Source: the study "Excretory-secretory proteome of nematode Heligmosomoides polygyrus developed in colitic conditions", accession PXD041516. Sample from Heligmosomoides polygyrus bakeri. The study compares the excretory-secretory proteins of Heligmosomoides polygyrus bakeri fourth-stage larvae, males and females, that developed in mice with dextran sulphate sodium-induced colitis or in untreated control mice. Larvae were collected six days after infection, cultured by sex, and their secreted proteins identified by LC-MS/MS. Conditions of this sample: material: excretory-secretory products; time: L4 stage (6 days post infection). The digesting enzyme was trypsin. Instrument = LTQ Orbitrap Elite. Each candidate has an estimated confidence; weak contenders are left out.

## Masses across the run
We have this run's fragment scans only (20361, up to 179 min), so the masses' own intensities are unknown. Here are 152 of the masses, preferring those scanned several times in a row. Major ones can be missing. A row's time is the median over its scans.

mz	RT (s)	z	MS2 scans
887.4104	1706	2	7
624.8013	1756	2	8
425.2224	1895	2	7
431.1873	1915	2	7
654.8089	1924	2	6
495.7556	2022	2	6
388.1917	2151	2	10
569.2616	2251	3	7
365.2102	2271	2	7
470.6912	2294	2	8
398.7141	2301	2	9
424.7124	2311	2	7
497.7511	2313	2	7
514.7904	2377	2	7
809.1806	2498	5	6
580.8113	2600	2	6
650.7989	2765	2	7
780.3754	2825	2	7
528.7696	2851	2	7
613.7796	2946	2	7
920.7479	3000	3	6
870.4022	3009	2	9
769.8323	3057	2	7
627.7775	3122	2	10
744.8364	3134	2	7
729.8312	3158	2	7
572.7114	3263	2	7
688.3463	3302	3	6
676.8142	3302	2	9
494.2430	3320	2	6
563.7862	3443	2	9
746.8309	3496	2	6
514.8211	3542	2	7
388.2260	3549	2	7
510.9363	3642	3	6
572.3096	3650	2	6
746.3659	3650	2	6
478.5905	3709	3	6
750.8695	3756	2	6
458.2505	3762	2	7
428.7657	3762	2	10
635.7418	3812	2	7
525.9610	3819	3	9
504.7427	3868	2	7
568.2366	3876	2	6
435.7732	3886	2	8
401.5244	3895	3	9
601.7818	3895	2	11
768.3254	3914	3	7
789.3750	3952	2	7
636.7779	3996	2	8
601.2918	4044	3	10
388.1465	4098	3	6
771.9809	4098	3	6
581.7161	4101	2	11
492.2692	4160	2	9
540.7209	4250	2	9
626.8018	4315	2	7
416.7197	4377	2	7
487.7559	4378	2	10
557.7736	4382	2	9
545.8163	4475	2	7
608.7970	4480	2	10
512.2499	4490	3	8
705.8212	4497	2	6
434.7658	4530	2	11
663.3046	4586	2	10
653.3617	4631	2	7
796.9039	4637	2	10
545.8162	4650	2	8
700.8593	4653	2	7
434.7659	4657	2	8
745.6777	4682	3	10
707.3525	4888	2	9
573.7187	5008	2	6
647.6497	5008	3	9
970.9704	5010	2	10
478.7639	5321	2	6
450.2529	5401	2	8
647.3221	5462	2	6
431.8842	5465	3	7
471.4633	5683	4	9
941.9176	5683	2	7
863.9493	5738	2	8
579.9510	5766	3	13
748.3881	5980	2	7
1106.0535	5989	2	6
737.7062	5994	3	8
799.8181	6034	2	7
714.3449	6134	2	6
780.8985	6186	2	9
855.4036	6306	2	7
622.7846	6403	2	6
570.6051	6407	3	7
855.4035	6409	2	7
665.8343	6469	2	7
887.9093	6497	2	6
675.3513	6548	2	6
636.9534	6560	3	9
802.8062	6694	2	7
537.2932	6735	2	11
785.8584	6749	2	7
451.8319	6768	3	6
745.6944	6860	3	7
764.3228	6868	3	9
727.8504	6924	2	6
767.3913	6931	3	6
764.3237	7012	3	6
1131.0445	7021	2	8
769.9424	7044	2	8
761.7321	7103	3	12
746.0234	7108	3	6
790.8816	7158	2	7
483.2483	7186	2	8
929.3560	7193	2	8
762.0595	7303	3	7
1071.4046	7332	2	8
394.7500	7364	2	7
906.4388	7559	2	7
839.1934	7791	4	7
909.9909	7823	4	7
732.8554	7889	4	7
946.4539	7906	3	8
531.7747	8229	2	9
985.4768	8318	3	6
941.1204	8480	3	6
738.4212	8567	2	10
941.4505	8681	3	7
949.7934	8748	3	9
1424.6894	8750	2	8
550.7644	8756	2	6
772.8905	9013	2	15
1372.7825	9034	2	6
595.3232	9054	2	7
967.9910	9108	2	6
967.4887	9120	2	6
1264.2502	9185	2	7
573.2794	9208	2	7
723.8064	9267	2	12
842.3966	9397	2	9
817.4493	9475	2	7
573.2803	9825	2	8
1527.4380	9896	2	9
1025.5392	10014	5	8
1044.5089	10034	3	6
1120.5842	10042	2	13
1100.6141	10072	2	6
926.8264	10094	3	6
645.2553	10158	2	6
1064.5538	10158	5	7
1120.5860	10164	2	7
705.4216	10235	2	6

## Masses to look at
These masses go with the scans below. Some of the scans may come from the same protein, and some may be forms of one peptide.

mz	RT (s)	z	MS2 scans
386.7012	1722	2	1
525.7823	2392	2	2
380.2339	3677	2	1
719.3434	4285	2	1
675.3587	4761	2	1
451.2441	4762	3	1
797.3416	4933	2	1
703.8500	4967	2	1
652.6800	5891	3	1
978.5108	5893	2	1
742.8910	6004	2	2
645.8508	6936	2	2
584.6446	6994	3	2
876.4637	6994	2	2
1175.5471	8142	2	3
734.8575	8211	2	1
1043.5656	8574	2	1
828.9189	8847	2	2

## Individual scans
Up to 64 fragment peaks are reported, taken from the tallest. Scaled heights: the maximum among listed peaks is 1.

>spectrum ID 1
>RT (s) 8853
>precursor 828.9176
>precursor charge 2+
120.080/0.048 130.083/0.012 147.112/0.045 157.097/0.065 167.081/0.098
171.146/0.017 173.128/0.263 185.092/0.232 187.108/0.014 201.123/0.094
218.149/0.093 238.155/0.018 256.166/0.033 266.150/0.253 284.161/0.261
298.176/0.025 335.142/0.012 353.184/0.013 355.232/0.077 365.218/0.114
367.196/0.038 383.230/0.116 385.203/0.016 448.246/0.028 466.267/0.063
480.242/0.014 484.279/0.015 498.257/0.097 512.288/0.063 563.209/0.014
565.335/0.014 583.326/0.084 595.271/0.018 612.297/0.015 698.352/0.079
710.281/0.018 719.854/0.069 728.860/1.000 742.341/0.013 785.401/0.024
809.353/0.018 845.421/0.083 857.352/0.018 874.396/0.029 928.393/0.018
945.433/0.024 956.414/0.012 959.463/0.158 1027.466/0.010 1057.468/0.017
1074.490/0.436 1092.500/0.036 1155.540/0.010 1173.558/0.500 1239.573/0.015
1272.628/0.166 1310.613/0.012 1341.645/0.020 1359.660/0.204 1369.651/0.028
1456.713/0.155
Suggested sequence: SLPSVVDNFDAFFAK
How sure: almost certain, 99%
Ion assignments: 120.080 [imm(F)], 147.112 [y1], 157.097 [internal PS-28], 167.081 [internal PS-18], 173.128 [a2], 185.092 [internal PS], 187.108 [internal SV], 201.123 [b2], 218.149 [y2], 266.150 [internal PSV-18], 284.161 [internal PSV], 298.176 [b3], 365.218 [y3], 367.196 [b4-18], 383.230 [internal PSVV], 466.267 [b5-18], 484.279 [b5], 498.257 [internal PSVVD], 512.288 [y4], 565.335 [b6-18], 583.326 [y5], 612.297 [internal PSVVDN], 698.352 [y6], 719.854 [y13-18^2], 728.860 [y13^2], 785.401 [y14^2], 845.421 [y7], 959.463 [y8], 1155.540 [y10-18], 1173.558 [y10], 1272.628 [y11], 1341.645 [y12-18], 1359.660 [y12], 1456.713 [y13]

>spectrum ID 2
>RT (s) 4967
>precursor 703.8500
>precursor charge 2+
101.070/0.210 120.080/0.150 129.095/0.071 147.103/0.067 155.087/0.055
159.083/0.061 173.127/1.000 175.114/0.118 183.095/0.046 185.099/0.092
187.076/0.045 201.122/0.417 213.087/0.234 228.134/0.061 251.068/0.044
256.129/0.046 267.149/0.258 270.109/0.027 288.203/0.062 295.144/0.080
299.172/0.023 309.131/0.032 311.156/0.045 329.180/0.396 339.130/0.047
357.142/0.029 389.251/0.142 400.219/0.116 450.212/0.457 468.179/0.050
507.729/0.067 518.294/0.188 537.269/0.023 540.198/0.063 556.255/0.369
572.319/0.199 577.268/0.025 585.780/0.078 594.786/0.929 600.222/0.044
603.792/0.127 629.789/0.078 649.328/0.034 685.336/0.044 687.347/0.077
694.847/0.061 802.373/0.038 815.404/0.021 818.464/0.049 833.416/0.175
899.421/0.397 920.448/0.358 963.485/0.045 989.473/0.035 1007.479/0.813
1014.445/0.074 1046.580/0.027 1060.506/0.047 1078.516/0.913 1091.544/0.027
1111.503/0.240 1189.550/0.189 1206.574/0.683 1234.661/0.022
Suggested sequence: TVQASSEWETLR
How sure: almost certain, 99%
Ion assignments: 101.070 [imm(Q)], 173.127 [a2], 201.122 [b2], 228.134 [internal VQ], 288.203 [y2], 299.172 [internal VQA], 329.180 [b3], 389.251 [y3], 400.219 [b4], 518.294 [y4], 594.786 [y10-18^2], 603.792 [y10^2], 687.347 [y5-17], 694.847 [parent-18^2], 815.404 [y6-18], 833.416 [y6], 920.448 [y7], 989.473 [y8-18], 1007.479 [y8], 1060.506 [y9-18], 1078.516 [y9], 1189.550 [y10-17], 1206.574 [y10]

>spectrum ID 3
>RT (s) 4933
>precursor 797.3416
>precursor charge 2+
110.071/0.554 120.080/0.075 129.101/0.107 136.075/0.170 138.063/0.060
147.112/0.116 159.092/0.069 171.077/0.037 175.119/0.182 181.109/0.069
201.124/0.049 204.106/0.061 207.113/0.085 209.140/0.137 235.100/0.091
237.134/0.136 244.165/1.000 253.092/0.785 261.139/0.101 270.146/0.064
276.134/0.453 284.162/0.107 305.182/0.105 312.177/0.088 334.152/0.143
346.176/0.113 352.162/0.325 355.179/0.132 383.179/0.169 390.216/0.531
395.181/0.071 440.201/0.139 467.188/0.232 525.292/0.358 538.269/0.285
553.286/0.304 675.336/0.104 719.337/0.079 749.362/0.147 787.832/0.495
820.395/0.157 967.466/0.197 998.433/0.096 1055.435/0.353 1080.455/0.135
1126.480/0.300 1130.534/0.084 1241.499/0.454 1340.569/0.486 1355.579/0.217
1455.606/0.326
Suggested sequence: HDVDAGEC(+45.99)NGVFQR as its M+1 isotope
How sure: highly likely, 90%
Ion assignments: 110.071 [imm(H)], 120.080 [imm(F)], 175.119 [y1], 253.092 [b2], 276.134 [internal FQ], 334.152 [b3-18], 352.162 [b3], 467.188 [b4], 787.832 [parent-18^2], 1055.435 [y9], 1126.480 [y10], 1241.499 [y11], 1340.569 [y12], 1455.606 [y13]

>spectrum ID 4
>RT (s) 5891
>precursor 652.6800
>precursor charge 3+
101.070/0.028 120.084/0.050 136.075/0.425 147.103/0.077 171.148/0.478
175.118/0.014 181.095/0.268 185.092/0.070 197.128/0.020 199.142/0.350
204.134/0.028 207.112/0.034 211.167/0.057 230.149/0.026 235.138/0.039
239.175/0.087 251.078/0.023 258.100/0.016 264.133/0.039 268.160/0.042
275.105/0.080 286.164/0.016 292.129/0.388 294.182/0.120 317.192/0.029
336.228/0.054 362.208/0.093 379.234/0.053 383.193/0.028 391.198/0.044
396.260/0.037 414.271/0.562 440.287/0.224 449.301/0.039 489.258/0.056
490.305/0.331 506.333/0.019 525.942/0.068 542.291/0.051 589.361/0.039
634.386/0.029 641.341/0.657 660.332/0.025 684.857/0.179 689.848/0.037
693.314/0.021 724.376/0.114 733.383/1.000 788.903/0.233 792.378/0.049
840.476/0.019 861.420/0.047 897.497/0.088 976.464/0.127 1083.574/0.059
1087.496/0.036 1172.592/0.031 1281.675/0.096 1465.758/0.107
Suggested sequence: VVYQPSPTWGNHVPVFK as its M+1 isotope
How sure: almost certain, 99%
Ion assignments: 101.070 [imm(Q)], 136.075 [imm(Y)], 171.148 [a2], 185.092 [internal PS], 197.128 [y3^2], 199.142 [b2], 264.133 [internal YQ-28], 292.129 [internal YQ], 294.182 [y2], 362.208 [b3], 383.193 [internal PSPT], 391.198 [internal VYQ], 490.305 [y4], 542.291 [y9^2], 641.341 [y11^2], 684.857 [y12^2], 693.314 [internal PTWGNH], 724.376 [y13-18^2], 733.383 [y13^2], 788.903 [y14-17^2], 840.476 [y7], 897.497 [y8], 1083.574 [y9], 1281.675 [y11], 1465.758 [y13]

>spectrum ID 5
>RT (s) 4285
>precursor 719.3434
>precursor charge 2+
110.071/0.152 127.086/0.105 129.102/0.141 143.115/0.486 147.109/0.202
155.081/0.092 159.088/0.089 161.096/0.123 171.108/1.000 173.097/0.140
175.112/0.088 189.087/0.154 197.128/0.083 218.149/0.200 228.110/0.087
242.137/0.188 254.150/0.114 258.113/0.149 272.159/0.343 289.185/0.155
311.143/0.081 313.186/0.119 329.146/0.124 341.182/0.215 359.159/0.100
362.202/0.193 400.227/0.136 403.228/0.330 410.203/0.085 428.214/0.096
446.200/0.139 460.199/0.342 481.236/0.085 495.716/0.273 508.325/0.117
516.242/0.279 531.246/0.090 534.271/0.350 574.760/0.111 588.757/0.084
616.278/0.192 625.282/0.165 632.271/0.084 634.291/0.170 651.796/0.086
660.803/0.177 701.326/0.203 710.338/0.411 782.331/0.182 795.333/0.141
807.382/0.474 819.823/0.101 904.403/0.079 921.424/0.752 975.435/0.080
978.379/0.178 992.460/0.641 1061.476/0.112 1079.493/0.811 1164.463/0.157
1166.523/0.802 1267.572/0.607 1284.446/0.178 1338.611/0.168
Suggested sequence: VATSSANSWMNAAK
How sure: almost certain, 99%
Ion assignments: 129.102 [y1-18], 143.115 [a2], 189.087 [internal TS], 218.149 [y2], 254.150 [b3-18], 272.159 [b3], 289.185 [y3], 341.182 [b4-18], 403.228 [y4], 428.214 [b5-18], 531.246 [y10-18^2], 534.271 [y5], 574.760 [y11-18^2], 625.282 [y12-18^2], 634.291 [y12^2], 660.803 [y13-18^2], 710.338 [parent-18^2], 807.382 [y7], 921.424 [y8], 975.435 [y9-17], 992.460 [y9], 1061.476 [y10-18], 1079.493 [y10], 1166.523 [y11], 1267.572 [y12], 1338.611 [y13]

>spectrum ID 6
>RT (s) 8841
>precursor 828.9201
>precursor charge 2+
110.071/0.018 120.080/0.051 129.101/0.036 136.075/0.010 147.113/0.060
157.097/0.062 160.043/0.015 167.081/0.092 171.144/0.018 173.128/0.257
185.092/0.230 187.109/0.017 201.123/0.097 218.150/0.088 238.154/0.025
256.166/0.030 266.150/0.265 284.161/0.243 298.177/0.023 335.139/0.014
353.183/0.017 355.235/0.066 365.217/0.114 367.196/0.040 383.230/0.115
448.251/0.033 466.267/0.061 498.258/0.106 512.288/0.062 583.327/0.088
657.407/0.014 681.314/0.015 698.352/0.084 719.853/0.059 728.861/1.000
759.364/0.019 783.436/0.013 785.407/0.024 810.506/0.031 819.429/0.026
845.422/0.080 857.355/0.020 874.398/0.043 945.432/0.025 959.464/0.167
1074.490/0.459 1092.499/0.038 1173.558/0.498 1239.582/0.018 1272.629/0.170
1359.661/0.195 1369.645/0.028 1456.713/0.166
The same precursor as scan 1 and at about the same time. Shared peaks include that scan's y6, y7, y10, y11, y12, y13, y13^2 and y14^2.
Suggested sequence: SLPSVVDNFDAFFAK
How sure: almost certain, 99%
Ion assignments: 120.080 [imm(F)], 129.101 [y1-18], 147.113 [y1], 157.097 [internal PS-28], 167.081 [internal PS-18], 173.128 [a2], 185.092 [internal PS], 187.109 [internal SV], 201.123 [b2], 218.150 [y2], 266.150 [internal PSV-18], 284.161 [internal PSV], 298.177 [b3], 365.217 [y3], 367.196 [b4-18], 383.230 [internal PSVV], 466.267 [b5-18], 498.258 [internal PSVVD], 512.288 [y4], 583.327 [y5], 698.352 [y6], 719.853 [y13-18^2], 728.861 [y13^2], 785.407 [y14^2], 845.422 [y7], 1173.558 [y10], 1272.629 [y11], 1359.661 [y12], 1456.713 [y13]

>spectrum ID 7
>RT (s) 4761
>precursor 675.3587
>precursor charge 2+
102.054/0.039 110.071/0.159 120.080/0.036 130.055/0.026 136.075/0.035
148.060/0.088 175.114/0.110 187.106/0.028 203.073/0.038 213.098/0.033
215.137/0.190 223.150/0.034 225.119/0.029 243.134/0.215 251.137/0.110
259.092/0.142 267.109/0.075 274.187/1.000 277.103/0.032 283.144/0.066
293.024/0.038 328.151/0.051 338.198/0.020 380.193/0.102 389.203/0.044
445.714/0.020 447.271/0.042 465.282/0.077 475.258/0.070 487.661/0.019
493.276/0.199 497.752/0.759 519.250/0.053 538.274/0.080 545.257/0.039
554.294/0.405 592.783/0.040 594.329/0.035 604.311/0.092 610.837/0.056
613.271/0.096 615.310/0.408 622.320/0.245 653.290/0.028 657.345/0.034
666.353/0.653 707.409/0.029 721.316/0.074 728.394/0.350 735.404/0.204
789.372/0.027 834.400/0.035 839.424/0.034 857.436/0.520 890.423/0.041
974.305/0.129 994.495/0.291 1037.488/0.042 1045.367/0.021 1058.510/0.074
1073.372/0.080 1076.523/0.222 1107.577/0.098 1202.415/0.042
Suggested sequence: EILHELPEDVR
How sure: almost certain, 99%
Ion assignments: 102.054 [a1], 110.071 [imm(H)], 215.137 [a2], 243.134 [b2], 267.109 [internal HE], 274.187 [y2], 380.193 [internal LHE], 465.282 [a4], 493.276 [b4], 497.752 [y8^2], 554.294 [y9^2], 594.329 [a5], 604.311 [b5-18], 610.837 [y10^2], 615.310 [y5], 622.320 [b5], 666.353 [parent-18^2], 707.409 [a6], 728.394 [y6], 735.404 [b6], 839.424 [y7-18], 857.436 [y7], 994.495 [y8], 1058.510 [b9-18], 1076.523 [b9], 1107.577 [y9]

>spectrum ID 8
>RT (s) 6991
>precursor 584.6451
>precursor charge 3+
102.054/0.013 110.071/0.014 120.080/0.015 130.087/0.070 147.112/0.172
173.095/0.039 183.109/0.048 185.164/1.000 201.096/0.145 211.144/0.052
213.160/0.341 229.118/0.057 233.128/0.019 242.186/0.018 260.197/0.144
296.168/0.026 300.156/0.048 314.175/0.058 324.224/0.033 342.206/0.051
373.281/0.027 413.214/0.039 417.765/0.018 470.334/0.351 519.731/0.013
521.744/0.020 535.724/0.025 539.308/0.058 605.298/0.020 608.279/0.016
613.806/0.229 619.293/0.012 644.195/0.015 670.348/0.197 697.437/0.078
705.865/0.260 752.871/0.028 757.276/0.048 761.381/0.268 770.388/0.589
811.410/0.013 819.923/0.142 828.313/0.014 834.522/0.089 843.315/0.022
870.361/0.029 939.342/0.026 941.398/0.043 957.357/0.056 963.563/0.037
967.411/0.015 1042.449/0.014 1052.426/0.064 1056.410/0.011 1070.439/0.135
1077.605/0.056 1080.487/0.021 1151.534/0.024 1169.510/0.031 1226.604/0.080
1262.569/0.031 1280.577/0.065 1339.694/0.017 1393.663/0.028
Suggested sequence: LVEALC(+45.99)NEHNIPLIK
How sure: almost certain, 99%
Ion assignments: 102.054 [imm(E)], 110.071 [imm(H)], 130.087 [y1-17], 147.112 [y1], 185.164 [a2], 211.144 [internal IP], 213.160 [b2], 229.118 [internal VE], 242.186 [y2-18], 260.197 [y2], 300.156 [internal VEA], 342.206 [b3], 373.281 [y3], 417.765 [y7^2], 470.334 [y4], 539.308 [y9^2], 605.298 [y10-17^2], 613.806 [y10^2], 670.348 [y11^2], 705.865 [y12^2], 761.381 [y13-18^2], 770.388 [y13^2], 811.410 [y14-17^2], 819.923 [y14^2], 834.522 [y7], 963.563 [y8], 1077.605 [y9], 1169.510 [b10], 1226.604 [y10], 1339.694 [y11]

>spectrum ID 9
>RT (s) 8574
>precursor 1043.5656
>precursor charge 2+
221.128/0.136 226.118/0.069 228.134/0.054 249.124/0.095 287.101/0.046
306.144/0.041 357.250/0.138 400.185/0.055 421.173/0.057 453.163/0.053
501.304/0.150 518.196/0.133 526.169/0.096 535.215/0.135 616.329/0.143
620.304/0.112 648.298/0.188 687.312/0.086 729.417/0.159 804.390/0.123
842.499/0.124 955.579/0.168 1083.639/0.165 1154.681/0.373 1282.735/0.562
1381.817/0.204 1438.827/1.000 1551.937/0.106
Suggested sequence: TFGDNIGVQAQLLLDGSPIK
How sure: almost certain, 99%
Ion assignments: 221.128 [a2], 228.134 [internal NI], 249.124 [b2], 287.101 [internal GDN], 306.144 [b3], 357.250 [y3], 400.185 [internal GDNI], 421.173 [b4], 501.304 [y5], 518.196 [b5-17], 535.215 [b5], 616.329 [y6], 620.304 [a6], 648.298 [b6], 687.312 [b7-18], 729.417 [y7], 804.390 [b8], 842.499 [y8], 955.579 [y9], 1083.639 [y10], 1154.681 [y11], 1282.735 [y12], 1381.817 [y13], 1438.827 [y14]

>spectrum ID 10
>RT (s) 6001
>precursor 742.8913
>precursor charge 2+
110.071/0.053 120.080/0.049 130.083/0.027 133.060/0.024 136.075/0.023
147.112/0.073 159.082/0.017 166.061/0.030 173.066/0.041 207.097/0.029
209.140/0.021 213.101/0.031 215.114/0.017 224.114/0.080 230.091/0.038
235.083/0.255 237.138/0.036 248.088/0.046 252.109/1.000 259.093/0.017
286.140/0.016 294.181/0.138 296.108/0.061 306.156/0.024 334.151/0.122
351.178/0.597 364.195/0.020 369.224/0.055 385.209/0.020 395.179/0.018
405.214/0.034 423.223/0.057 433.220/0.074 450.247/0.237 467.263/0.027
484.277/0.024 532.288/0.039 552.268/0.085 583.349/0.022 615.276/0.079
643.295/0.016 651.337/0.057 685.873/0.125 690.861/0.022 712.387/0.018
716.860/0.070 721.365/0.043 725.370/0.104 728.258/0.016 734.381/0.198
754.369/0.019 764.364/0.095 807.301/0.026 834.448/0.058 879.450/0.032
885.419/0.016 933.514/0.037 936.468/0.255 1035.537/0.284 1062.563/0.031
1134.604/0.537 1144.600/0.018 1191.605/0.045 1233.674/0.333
Suggested sequence: NHVVVGDIVEEFK
How sure: almost certain, 99%
Ion assignments: 110.071 [imm(H)], 120.080 [imm(F)], 147.112 [y1], 224.114 [a2], 235.083 [b2-17], 252.109 [b2], 259.093 [internal EE], 286.140 [internal GDI], 294.181 [y2], 334.151 [b3-17], 351.178 [b3], 385.209 [internal VGDI], 405.214 [y3-18], 423.223 [y3], 433.220 [b4-17], 450.247 [b4], 467.263 [b9^2], 532.288 [b5-17], 552.268 [y4], 651.337 [y5], 685.873 [y12^2], 721.365 [b7], 734.381 [parent-17^2], 834.448 [b8], 879.450 [y7], 933.514 [b9], 936.468 [y8], 1035.537 [y9], 1062.563 [b10], 1134.604 [y10], 1191.605 [b11], 1233.674 [y11]

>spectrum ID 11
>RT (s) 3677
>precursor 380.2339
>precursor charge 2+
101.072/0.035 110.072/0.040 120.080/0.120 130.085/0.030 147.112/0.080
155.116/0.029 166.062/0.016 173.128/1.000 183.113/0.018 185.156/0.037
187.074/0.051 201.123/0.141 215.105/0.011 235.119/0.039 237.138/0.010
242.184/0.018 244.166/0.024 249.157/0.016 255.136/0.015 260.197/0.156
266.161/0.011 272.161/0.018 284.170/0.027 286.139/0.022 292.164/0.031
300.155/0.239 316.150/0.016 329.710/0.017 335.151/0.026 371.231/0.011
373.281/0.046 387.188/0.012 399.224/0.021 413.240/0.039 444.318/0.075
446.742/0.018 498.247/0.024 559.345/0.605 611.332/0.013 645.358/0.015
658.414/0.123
Suggested sequence: TVDALLK
How sure: almost certain, 99%
Ion assignments: 130.085 [y1-17], 147.112 [y1], 173.128 [a2], 183.113 [b2-18], 201.123 [b2], 260.197 [y2], 286.139 [internal VDA], 300.155 [internal DAL], 316.150 [b3], 329.710 [y6^2], 371.231 [parent-18^2], 373.281 [y3], 387.188 [b4], 399.224 [internal VDAL], 413.240 [internal DALL], 444.318 [y4], 559.345 [y5], 658.414 [y6]

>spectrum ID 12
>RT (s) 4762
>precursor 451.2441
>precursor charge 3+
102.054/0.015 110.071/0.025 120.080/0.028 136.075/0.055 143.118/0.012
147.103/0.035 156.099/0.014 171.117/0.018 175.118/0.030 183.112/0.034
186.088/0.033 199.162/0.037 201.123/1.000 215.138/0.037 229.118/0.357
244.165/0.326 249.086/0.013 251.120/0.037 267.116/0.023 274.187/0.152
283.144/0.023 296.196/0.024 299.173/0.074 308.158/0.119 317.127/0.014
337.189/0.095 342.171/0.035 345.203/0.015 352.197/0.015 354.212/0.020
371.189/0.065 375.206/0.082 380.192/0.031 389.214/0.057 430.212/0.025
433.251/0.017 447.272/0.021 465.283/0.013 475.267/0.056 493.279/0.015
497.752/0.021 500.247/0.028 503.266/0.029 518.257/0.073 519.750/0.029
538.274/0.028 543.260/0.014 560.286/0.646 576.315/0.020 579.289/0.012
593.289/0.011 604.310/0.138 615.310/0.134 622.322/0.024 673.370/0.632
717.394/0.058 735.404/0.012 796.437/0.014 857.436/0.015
Suggested sequence: EILHELPEDVR as its M+2 isotope
How sure: almost certain, 99%
Ion assignments: 102.054 [a1], 110.071 [imm(H)], 175.118 [y1], 215.138 [a2], 251.120 [y4-17^2], 274.187 [y2], 308.158 [y5^2], 380.192 [internal LHE], 389.214 [y3], 465.283 [a4], 475.267 [b4-18], 493.279 [b4], 497.752 [y8^2], 500.247 [y4-18], 518.257 [y4], 604.310 [b5-18], 615.310 [y5], 622.322 [b5], 717.394 [b6-18], 735.404 [b6], 857.436 [y7]

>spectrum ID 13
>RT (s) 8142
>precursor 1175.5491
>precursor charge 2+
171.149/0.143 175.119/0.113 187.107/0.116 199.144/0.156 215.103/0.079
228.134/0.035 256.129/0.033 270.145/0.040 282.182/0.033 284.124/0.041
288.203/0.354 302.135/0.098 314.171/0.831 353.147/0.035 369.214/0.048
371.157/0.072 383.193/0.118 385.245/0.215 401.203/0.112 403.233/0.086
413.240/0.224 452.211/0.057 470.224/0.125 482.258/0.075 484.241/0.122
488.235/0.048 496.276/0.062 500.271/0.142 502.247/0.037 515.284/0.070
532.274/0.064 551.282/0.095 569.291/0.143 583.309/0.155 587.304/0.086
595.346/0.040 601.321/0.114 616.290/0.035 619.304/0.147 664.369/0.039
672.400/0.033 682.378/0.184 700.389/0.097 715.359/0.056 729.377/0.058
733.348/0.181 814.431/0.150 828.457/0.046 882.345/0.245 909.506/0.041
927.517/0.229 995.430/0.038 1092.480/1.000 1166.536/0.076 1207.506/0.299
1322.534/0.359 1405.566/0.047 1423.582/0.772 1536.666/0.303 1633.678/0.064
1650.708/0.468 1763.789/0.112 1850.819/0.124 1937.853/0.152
Suggested sequence: VVDVSSLNLTDDPLC(+45.99)NSEDLR
How sure: almost certain, 99%
Ion assignments: 171.149 [a2], 175.119 [y1], 187.107 [internal VS], 199.144 [b2], 215.103 [internal VD], 228.134 [internal LN], 284.124 [internal DVS-18], 288.203 [y2], 302.135 [internal DVS], 314.171 [b3], 385.245 [a4], 401.203 [internal VDVS], 403.233 [y3], 413.240 [b4], 482.258 [b5-18], 500.271 [b5], 532.274 [y4], 569.291 [b6-18], 587.304 [b6], 619.304 [y5], 682.378 [b7-18], 700.389 [b7], 733.348 [y6], 814.431 [b8], 882.345 [y7], 909.506 [b9-18], 927.517 [b9], 995.430 [y8], 1092.480 [y9], 1166.536 [parent-18^2], 1207.506 [y10], 1322.534 [y11], 1405.566 [y12-18], 1423.582 [y12], 1536.666 [y13], 1633.678 [y14-17], 1650.708 [y14], 1763.789 [y15], 1850.819 [y16], 1937.853 [y17]

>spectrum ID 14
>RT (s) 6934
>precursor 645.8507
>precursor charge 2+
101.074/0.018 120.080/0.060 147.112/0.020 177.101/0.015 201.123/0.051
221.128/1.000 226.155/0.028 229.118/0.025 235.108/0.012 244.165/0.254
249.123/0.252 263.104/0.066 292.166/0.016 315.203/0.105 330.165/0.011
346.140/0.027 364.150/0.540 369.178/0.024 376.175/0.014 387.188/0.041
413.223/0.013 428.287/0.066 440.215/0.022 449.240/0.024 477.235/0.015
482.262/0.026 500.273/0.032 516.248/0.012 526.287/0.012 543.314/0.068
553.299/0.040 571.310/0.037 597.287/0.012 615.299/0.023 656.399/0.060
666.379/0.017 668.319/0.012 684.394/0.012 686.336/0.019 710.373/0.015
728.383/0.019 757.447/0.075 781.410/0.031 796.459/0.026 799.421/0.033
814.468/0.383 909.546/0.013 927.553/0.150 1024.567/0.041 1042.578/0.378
Suggested sequence: TFDLGTIDLAPK
How sure: almost certain, 99%
Ion assignments: 120.080 [imm(F)], 147.112 [y1], 201.123 [internal DL-28], 221.128 [a2], 226.155 [y2-18], 229.118 [internal DL], 235.108 [internal FD-28], 244.165 [y2], 249.123 [b2], 263.104 [internal FD], 315.203 [y3], 330.165 [internal TID], 346.140 [b3-18], 364.150 [b3], 387.188 [internal DLGT], 428.287 [y4], 449.240 [a4], 477.235 [b4], 516.248 [b5-18], 526.287 [y5-17], 543.314 [y5], 656.399 [y6], 757.447 [y7], 796.459 [y8-18], 814.468 [y8], 909.546 [y9-18], 927.553 [y9], 1024.567 [y10-18], 1042.578 [y10]

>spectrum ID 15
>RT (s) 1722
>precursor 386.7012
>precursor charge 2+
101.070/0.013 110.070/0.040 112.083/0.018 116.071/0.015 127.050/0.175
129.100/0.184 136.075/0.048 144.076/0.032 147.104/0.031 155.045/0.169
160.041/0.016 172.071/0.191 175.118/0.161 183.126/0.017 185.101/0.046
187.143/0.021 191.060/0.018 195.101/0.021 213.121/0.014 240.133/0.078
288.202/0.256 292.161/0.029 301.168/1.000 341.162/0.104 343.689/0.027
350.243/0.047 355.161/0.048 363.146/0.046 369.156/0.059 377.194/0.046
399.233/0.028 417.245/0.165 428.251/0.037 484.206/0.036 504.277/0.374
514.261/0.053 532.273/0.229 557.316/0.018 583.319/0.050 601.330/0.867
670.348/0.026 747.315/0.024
Suggested sequence: GNPSEIR
How sure: highly likely, 90%
Ion assignments: 144.076 [a2], 155.045 [b2-17], 172.071 [b2], 175.118 [y1], 288.202 [y2], 292.161 [y5-18^2], 301.168 [y5^2], 399.233 [y3-18], 417.245 [y3], 504.277 [y4], 583.319 [y5-18], 601.330 [y5]

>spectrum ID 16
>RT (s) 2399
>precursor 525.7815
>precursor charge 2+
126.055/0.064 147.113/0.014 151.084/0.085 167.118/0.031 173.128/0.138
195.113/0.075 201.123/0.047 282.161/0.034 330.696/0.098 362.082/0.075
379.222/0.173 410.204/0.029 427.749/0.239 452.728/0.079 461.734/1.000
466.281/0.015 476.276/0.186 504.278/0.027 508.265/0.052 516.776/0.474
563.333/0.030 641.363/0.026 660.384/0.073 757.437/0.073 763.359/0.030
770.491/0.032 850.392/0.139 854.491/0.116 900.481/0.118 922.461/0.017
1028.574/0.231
Suggested sequence: not identified

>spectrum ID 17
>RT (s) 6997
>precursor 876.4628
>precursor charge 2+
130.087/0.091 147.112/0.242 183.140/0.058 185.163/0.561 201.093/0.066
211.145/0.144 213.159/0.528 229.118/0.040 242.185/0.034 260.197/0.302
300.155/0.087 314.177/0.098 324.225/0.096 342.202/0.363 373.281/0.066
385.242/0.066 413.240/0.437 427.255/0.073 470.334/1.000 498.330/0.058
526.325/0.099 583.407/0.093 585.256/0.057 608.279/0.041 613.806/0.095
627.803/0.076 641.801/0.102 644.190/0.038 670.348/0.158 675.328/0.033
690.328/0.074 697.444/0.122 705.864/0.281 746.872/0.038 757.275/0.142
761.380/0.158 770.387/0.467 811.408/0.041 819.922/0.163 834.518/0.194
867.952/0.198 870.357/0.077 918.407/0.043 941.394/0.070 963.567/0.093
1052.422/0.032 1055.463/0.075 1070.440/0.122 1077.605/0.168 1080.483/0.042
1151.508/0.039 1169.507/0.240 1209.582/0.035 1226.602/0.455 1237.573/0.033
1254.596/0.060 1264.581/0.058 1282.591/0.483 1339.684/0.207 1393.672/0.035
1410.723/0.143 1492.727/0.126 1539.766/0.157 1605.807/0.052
Same neutral mass as scan 8, at another charge and at about the same time. The peaks in common include that scan's y9, y10, y10^2, y11, y11^2, y12^2, y13^2 and y14^2.
Suggested sequence: LVEALC(+45.99)NEHNIPLIK
How sure: almost certain, 99%
Ion assignments: 130.087 [y1-17], 147.112 [y1], 185.163 [a2], 211.145 [internal IP], 213.159 [b2], 229.118 [internal VE], 242.185 [y2-18], 260.197 [y2], 300.155 [internal VEA], 342.202 [b3], 373.281 [y3], 385.242 [a4], 413.240 [b4], 470.334 [y4], 498.330 [a5], 526.325 [b5], 585.256 [b10^2], 613.806 [y10^2], 641.801 [b11^2], 670.348 [y11^2], 690.328 [b12^2], 705.864 [y12^2], 746.872 [b13^2], 761.380 [y13-18^2], 770.387 [y13^2], 811.408 [y14-17^2], 819.922 [y14^2], 834.518 [y7], 867.952 [parent-17^2], 918.407 [b8], 963.567 [y8], 1055.463 [b9], 1077.605 [y9], 1169.507 [b10], 1209.582 [y10-17], 1226.602 [y10], 1254.596 [a11], 1264.581 [b11-18], 1282.591 [b11], 1339.684 [y11], 1410.723 [y12], 1492.727 [b13], 1539.766 [y13], 1605.807 [b14]

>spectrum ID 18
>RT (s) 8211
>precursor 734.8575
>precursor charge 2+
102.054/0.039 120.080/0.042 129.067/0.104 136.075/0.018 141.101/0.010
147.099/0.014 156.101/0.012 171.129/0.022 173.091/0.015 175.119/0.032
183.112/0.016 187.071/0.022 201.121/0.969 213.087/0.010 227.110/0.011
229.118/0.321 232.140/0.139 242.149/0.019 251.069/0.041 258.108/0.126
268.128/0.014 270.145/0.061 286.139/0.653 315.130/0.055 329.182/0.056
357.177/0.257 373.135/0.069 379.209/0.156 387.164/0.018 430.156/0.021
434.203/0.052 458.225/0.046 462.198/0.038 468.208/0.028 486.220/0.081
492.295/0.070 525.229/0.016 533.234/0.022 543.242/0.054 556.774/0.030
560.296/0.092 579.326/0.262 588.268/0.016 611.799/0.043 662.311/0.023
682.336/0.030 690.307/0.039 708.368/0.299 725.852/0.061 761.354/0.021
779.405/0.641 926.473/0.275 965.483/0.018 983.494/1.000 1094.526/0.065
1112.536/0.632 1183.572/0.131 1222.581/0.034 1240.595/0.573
Suggested sequence: DIGAEGFAESLFGR
How sure: almost certain, 99%
Ion assignments: 102.054 [imm(E)], 120.080 [imm(F)], 129.067 [internal GA], 175.119 [y1], 187.071 [internal EG], 201.121 [a2], 229.118 [b2], 232.140 [y2], 242.149 [internal IGA], 258.108 [internal GAE], 268.128 [b3-18], 286.139 [b3], 315.130 [internal GAEG], 329.182 [a4], 357.177 [b4], 379.209 [y3], 458.225 [a5], 468.208 [b5-18], 486.220 [b5], 492.295 [y4], 525.229 [b6-18], 543.242 [b6], 556.774 [y10^2], 579.326 [y5], 611.799 [y12-18^2], 662.311 [a7], 690.307 [b7], 708.368 [y6], 725.852 [parent-18^2], 779.405 [y7], 926.473 [y8], 965.483 [y9-18], 983.494 [y9], 1094.526 [y10-18], 1112.536 [y10], 1183.572 [y11], 1222.581 [y12-18], 1240.595 [y12]

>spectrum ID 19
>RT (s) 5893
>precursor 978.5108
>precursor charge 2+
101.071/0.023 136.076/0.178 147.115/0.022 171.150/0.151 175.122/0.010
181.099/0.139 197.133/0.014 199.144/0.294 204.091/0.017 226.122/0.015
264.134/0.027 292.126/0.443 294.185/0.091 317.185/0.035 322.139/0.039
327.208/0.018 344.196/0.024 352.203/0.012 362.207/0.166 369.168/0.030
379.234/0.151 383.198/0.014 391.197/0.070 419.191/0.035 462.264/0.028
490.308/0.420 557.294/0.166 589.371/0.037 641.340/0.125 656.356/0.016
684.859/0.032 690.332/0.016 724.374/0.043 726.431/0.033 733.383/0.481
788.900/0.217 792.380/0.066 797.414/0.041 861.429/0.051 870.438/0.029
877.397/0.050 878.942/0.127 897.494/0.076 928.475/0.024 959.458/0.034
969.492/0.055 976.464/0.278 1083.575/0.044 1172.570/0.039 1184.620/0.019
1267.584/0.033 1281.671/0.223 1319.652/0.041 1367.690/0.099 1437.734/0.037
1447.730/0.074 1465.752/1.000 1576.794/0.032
Suggested sequence: VVYQPSPTWGNHVPVFK as its M+1 isotope
How sure: almost certain, 99%
Ion assignments: 101.071 [imm(Q)], 136.076 [imm(Y)], 147.115 [y1], 171.150 [a2], 199.144 [b2], 294.185 [y2], 344.196 [b3-18], 362.207 [b3], 391.197 [internal VYQ], 490.308 [y4], 589.371 [y5], 641.340 [y11^2], 684.859 [y12^2], 724.374 [y13-18^2], 726.431 [y6], 733.383 [y13^2], 788.900 [y14-17^2], 797.414 [y14^2], 870.438 [y15-17^2], 878.942 [y15^2], 897.494 [y8], 928.475 [y16^2], 969.492 [parent-17^2], 1083.575 [y9], 1184.620 [y10], 1281.671 [y11], 1465.752 [y13], 1576.794 [y14-17]

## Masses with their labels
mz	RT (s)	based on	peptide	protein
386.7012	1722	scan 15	GNPSEIR	FAS1 domain-containing protein (A0A183F3F4)
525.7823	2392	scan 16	unassigned	-
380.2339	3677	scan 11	TVDALLK	SCP domain-containing protein (A0A183F334)
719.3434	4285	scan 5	VATSSANSWMNAAK	SCP domain-containing protein (A0A183F334)
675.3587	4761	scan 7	EILHELPEDVR	DUF148 domain-containing protein (A0A183FGL7)
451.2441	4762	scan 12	EILHELPEDVR as its M+2 isotope	DUF148 domain-containing protein (A0A183FGL7)
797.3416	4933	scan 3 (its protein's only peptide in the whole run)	HDVDAGEC(+45.99)NGVFQR as its M+1 isotope	Kunitz/Bovine pancreatic trypsin inhibitor domain protein (A0A183FSR9) (rests on one peptide)
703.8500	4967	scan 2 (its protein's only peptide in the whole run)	TVQASSEWETLR	Zinc metalloproteinase (A0A3P7XXH6) (rests on one peptide)
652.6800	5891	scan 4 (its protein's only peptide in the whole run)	VVYQPSPTWGNHVPVFK as its M+1 isotope	Aspartate aminotransferase, mitochondrial (A0A183GUX6) (rests on one peptide)
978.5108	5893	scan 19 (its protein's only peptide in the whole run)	VVYQPSPTWGNHVPVFK as its M+1 isotope	Aspartate aminotransferase, mitochondrial (A0A183GUX6) (rests on one peptide)
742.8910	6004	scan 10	NHVVVGDIVEEFK	FAS1 domain-containing protein (A0A183F3F4)
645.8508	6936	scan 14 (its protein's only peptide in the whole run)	TFDLGTIDLAPK	Transthyretin-like family protein (A0A183FUQ7) (rests on one peptide)
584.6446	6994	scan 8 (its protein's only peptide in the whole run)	LVEALC(+45.99)NEHNIPLIK	40S ribosomal protein S12 (A0A183FWC6) (rests on one peptide)
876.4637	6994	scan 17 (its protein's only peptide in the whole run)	LVEALC(+45.99)NEHNIPLIK	40S ribosomal protein S12 (A0A183FWC6) (rests on one peptide)
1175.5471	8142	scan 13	VVDVSSLNLTDDPLC(+45.99)NSEDLR	Ground-like domain-containing protein (A0A183FPX0)
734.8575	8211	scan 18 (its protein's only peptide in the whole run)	DIGAEGFAESLFGR	Attacin_C domain-containing protein (A0A183FGM3) (rests on one peptide)
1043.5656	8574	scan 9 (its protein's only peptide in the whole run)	TFGDNIGVQAQLLLDGSPIK	Uncharacterized protein (A0A183G439) (rests on one peptide)
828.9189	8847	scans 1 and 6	SLPSVVDNFDAFFAK	FAS1 domain-containing protein (A0A183F3F4)

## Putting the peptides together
- Scans 1, 6, 10 and 15: 3 peptides of FAS1 domain-containing protein (HPBE_LOCUS697, A0A183F3F4). These scans cover residues 481-493, 556-570 and 641-647 of its 718 residues.
- Scans 5 and 11: 2 peptides of SCP domain-containing protein (A0A183F334). These scans cover residues 92-98 and 345-358 of its 442 residues.